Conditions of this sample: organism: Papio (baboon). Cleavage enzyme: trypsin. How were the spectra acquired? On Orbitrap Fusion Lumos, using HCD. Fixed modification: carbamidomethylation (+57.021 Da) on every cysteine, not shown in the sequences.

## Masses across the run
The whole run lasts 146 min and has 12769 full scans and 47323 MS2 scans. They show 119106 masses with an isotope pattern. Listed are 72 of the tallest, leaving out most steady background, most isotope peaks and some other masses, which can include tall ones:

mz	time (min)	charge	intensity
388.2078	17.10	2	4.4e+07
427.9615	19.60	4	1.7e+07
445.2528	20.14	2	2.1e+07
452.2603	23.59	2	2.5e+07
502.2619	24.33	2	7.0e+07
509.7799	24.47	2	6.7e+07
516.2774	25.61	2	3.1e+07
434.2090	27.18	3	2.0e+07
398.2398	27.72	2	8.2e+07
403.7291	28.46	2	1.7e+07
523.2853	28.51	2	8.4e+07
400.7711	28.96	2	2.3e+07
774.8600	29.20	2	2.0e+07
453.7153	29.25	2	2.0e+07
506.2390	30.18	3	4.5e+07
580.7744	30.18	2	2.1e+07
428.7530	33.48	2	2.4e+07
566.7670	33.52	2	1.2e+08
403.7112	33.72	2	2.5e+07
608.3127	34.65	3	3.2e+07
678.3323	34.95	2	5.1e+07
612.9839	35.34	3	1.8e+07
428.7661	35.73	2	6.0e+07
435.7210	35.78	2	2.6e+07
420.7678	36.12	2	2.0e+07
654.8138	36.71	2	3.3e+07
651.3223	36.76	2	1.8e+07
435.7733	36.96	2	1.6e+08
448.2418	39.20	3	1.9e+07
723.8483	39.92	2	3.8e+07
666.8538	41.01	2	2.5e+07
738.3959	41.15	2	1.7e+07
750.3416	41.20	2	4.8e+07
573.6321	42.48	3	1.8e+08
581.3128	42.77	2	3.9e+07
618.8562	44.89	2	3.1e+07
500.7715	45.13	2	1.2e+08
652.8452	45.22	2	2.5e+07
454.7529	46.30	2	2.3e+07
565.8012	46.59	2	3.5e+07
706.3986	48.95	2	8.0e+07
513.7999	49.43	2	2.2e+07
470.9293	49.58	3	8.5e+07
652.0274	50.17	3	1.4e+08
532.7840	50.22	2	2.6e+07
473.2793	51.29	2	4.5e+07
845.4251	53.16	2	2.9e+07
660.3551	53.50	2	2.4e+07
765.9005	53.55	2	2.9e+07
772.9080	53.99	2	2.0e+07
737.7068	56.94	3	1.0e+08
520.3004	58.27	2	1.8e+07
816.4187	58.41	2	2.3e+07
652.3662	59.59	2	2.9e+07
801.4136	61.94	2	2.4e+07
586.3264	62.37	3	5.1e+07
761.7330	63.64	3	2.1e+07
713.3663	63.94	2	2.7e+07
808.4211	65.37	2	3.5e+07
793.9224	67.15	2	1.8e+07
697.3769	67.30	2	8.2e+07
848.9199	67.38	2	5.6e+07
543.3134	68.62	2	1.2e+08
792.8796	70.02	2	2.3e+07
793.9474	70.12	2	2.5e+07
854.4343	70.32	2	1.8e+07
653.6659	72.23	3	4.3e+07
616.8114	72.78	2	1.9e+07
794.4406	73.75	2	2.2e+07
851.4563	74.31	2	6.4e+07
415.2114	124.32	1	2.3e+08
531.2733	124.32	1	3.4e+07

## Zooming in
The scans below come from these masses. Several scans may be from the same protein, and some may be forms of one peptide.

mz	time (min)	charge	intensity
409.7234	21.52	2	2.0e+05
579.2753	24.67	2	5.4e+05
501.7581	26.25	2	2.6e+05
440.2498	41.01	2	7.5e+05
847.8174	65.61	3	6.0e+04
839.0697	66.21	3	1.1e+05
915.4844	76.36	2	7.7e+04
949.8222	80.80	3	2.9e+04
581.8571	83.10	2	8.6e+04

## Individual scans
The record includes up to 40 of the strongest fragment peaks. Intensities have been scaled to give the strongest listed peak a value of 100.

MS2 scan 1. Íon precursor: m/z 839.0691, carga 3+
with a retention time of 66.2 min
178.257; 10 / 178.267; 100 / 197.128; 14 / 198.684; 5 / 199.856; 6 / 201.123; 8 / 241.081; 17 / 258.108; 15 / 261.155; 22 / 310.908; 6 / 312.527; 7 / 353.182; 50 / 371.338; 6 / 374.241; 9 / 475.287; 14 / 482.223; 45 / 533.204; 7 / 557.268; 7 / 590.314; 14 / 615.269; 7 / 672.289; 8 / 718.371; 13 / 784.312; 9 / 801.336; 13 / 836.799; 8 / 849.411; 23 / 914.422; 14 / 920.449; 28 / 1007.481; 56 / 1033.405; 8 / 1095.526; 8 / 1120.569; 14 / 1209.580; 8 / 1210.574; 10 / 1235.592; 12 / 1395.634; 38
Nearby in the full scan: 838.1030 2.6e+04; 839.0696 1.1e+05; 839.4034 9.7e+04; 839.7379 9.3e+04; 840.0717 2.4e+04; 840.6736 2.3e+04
Assigned peaks:
  261.16 y2 +NK
  374.24 y3 +I
  475.29 y4 +T
  590.31 y5 +D
  718.37 y6 +Q
  849.41 y7 +M
  920.45 y8 +A
  1007.48 y9 +S
  1120.57 y10 +I
  1235.59 y11 +D
  353.18 b3 +(-17.03)-QLQ
  482.22 b4 +E
  1095.53 b9
  1209.58 b10 +N
  1395.63 b12 +AD
  197.13 a2
  201.12 internal IS
  258.11 internal QE
  1210.57 b10 M+1
Top hit: (-17.03)-QLQELEDKQNADISAMQDTINK
Estimated probability: 99%
Source protein: Neurofilament light polypeptide (NEFL, A0A096NG79, Papio anubis)

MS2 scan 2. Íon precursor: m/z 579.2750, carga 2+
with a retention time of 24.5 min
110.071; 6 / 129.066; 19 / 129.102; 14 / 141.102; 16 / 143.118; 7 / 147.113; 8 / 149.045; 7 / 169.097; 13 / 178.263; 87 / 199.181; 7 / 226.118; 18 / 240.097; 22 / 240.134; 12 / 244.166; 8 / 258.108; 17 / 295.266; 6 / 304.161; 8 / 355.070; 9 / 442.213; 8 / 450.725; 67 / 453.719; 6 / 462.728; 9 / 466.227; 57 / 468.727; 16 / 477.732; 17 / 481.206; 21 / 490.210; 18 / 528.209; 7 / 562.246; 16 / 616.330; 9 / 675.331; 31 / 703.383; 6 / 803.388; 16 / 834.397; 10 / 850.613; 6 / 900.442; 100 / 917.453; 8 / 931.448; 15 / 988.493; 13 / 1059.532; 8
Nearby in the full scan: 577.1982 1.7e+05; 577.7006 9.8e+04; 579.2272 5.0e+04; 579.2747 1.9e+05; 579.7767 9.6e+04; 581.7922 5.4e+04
Assigned peaks:
  304.16 y2 +ER
  562.25 y4 +EE
  675.33 y5 +L
  803.39 y6 +Q
  900.44 y7 +P
  450.73 y7²⁺
  258.11 b2 +EQ
  442.21 y7-NH3²⁺
  240.10 b2-H2O
Top hit: EQPQLEEER
Estimated probability: 99%
Source protein: Transmembrane protein 163 (TMEM163, A0A096NDI7, Papio anubis)

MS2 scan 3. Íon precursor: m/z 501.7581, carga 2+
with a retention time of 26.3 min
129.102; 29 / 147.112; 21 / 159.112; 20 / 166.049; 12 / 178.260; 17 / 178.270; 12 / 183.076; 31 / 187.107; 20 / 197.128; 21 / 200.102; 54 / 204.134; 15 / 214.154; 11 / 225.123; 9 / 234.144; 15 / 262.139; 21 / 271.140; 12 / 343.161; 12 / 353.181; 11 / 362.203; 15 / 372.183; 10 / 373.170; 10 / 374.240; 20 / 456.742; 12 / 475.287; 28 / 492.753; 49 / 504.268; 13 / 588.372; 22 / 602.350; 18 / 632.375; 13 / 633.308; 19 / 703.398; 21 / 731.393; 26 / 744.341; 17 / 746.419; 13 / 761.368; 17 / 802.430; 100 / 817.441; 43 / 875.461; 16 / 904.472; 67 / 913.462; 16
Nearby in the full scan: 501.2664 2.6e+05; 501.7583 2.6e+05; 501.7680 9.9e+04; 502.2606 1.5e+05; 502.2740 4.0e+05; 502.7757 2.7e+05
Assigned peaks:
  147.11 y1 +K
  262.14 y2 +D
  504.27 y4 +LE
  633.31 y5 +E
  761.37 y6 +Q
  129.10 y1-H2O
  373.17 y3-H2O
  744.34 y6-NH3
  372.18 y6-H2O²⁺
  225.12 b2-NH3
  353.18 b3-NH3
  214.15 a2
  492.75 parent-H2O²⁺
Top hit: QLQELEDK
Estimated probability: 99%
Source protein: Neurofilament light polypeptide (NEFL, A0A096NG79, Papio anubis)
Apparently also in the isolation window: VSNDIIQSK (2+, m/z 502.27): b2 187.11, y2 234.14, y3 362.20, y4 475.29, y5 588.37, y6 703.40, y7 817.44, y8 904.47

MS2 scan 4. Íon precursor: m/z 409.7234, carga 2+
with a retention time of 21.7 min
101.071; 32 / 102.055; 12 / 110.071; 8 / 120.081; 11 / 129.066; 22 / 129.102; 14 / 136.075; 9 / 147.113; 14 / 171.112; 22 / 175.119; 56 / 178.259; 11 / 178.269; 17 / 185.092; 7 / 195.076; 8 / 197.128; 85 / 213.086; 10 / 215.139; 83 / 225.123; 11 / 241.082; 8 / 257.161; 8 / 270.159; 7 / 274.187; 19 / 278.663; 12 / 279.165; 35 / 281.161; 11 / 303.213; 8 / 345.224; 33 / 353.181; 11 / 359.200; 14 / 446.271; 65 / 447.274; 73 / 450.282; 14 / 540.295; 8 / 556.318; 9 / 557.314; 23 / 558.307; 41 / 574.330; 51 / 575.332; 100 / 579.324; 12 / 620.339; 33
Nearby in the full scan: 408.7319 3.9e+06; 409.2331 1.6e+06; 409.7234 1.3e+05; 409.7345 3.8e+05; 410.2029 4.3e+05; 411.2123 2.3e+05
Assigned peaks:
  147.11 y1 +K
  620.34 y5
  359.20 y6²⁺ +P
  129.10 y1-H2O
  171.11 a2
  101.07 Imm-Q
  120.08 Imm-F
Top hit: TPPQTFK
Estimated probability: 90%
Source protein: a variant or close relative of NADH-ubiquinone oxidoreductase chain 5 (ND5, S4UVJ8, Papio anubis)

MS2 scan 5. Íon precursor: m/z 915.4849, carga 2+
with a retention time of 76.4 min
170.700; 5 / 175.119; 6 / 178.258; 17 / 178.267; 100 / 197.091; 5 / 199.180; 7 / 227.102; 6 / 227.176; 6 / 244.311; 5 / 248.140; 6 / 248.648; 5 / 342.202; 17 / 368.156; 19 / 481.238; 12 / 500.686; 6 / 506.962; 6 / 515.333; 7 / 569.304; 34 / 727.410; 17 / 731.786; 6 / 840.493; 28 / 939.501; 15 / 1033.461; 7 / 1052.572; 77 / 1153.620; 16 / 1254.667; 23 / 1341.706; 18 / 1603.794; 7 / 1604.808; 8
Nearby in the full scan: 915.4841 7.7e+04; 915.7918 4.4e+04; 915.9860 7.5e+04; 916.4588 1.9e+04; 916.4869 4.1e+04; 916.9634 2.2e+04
Assigned peaks:
  175.12 y1 +R
  515.33 y4 +QVL
  727.41 y6 +PD
  840.49 y7 +L
  1052.57 y9 +PD
  1153.62 y10 +T
  1254.67 y11 +T
  1341.71 y12 +S
  1603.79 y14 +DF
  227.18 b2 +IL
  342.20 b3 +D
  199.18 a2
  1604.81 y14 M+1
Top hit: ILDFSTTPDLPDQVLR
Estimated probability: 99%
Source protein: Rap guanine nucleotide exchange factor 2 (RAPGEF2, A0A2I3NBT7, Papio anubis)

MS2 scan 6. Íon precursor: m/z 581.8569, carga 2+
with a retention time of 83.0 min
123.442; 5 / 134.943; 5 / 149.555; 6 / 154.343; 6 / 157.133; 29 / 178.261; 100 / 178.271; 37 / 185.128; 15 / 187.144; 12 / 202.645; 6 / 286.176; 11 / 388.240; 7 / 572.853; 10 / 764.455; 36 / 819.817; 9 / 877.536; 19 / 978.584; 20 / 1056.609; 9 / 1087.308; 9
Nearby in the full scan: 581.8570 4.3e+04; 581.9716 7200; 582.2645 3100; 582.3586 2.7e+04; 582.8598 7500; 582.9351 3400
Assigned peaks:
  764.46 y6
  877.54 y7 +L
  978.58 y8 +T
  185.13 b2 +AL
  286.18 b3 +T
  157.13 a2
  572.85 parent-H2O²⁺
Top hit: ALTLLDYLIK
Estimated probability: 70%
Close rivals: ALTLLDYLLK (15%)
Source protein: Epsin 2 (EPN2, A0A2I3LFW3, Papio anubis)

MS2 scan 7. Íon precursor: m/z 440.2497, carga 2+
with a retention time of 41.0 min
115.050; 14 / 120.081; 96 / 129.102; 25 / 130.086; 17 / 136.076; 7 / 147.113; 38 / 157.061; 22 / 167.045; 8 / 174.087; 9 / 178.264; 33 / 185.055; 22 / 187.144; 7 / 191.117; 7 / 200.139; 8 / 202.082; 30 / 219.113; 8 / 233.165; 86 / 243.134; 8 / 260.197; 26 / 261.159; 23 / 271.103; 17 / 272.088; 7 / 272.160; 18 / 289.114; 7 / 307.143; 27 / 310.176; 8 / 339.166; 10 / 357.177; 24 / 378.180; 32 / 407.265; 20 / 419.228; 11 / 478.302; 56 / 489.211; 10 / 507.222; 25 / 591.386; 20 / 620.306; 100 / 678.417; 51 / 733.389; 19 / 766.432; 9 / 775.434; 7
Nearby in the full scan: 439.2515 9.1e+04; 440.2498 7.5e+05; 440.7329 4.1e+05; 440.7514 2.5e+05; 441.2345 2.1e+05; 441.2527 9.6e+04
Assigned peaks:
  147.11 y1 +K
  260.20 y2 +I
  407.27 y3 +F
  478.30 y4 +A
  591.39 y5 +L
  678.42 y6 +S
  202.08 b2 +SN
  289.11 b3 +S
  620.31 b6 +LAF
  733.39 b7 +I
  129.10 y1-H2O
  130.09 y1-NH3
  775.43 y7-NH3
  185.06 b2-NH3
  271.10 b3-H2O
  272.09 b3-NH3
  174.09 a2
  191.12 internal AF-CO
  219.11 internal AF
  233.17 internal FI-CO
  261.16 internal FI
  272.16 internal SLA
  419.23 internal SLAF
  120.08 Imm-F
Top hit: SNSLAFIK
Estimated probability: 99%
Source protein: Cytoplasmic dynein 1 heavy chain 1 (DYNC1H1, A0A2I3M4W4, Papio anubis)

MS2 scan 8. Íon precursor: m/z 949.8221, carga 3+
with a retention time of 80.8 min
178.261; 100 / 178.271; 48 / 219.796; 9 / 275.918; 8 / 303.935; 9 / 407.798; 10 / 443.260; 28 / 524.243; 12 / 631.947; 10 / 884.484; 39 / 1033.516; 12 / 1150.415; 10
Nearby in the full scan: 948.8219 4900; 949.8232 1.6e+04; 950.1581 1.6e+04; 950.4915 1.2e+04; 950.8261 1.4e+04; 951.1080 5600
Assigned peaks:
  443.26 y4
  884.48 y9
  524.24 b5
Top hit: EHGSLPQQTTLLDLMDALPSSGLPAQK
Estimated probability: 60%
Source protein: Epsin 2 (EPN2, A0A2I3LFW3, Papio anubis), if the peptide is right

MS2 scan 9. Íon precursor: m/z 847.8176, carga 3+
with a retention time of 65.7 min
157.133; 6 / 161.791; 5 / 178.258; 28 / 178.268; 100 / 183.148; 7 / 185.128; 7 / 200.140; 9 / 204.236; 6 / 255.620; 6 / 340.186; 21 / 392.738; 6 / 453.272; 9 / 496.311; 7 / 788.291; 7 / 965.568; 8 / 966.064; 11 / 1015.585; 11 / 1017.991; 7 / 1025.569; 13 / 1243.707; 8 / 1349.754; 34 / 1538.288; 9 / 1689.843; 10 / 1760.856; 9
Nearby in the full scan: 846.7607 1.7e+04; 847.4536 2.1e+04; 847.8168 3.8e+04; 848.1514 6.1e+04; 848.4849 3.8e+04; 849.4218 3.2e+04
Assigned peaks:
  1025.57 y9
  1349.75 y12 +PIN
  965.57 y17²⁺
  185.13 b2 +IA
  157.13 a2
  966.06 y17²⁺ M+1
Top hit: IAAQEVPIEIKPINPSPLSQLQR
Estimated probability: 60%
Source protein: Acyl-coenzyme A thioesterase 8 (ACOT8, A0A096NX31, Papio anubis), if the peptide is right

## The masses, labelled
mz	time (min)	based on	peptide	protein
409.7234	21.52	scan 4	TPPQTFK	a variant or close relative of ND5
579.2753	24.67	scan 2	EQPQLEEER	TMEM163
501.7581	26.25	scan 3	QLQELEDK	NEFL
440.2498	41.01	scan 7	SNSLAFIK	DYNC1H1
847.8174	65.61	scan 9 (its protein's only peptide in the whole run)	IAAQEVPIEIKPINPSPLSQLQR (uncertain)	ACOT8, if the peptide is right (rests on one peptide)
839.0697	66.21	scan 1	(-17.03)-QLQELEDKQNADISAMQDTINK	NEFL
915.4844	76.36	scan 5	ILDFSTTPDLPDQVLR	RAPGEF2
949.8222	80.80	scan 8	EHGSLPQQTTLLDLMDALPSSGLPAQK (uncertain)	EPN2, if the peptide is right
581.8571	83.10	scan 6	ALTLLDYLIK (I or L uncertain)	EPN2

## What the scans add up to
- Scans 1 and 3: 2 peptides of Neurofilament light polypeptide (NEFL, A0A096NG79, Papio anubis). These scans cover residues 332-353 of its 543 residues.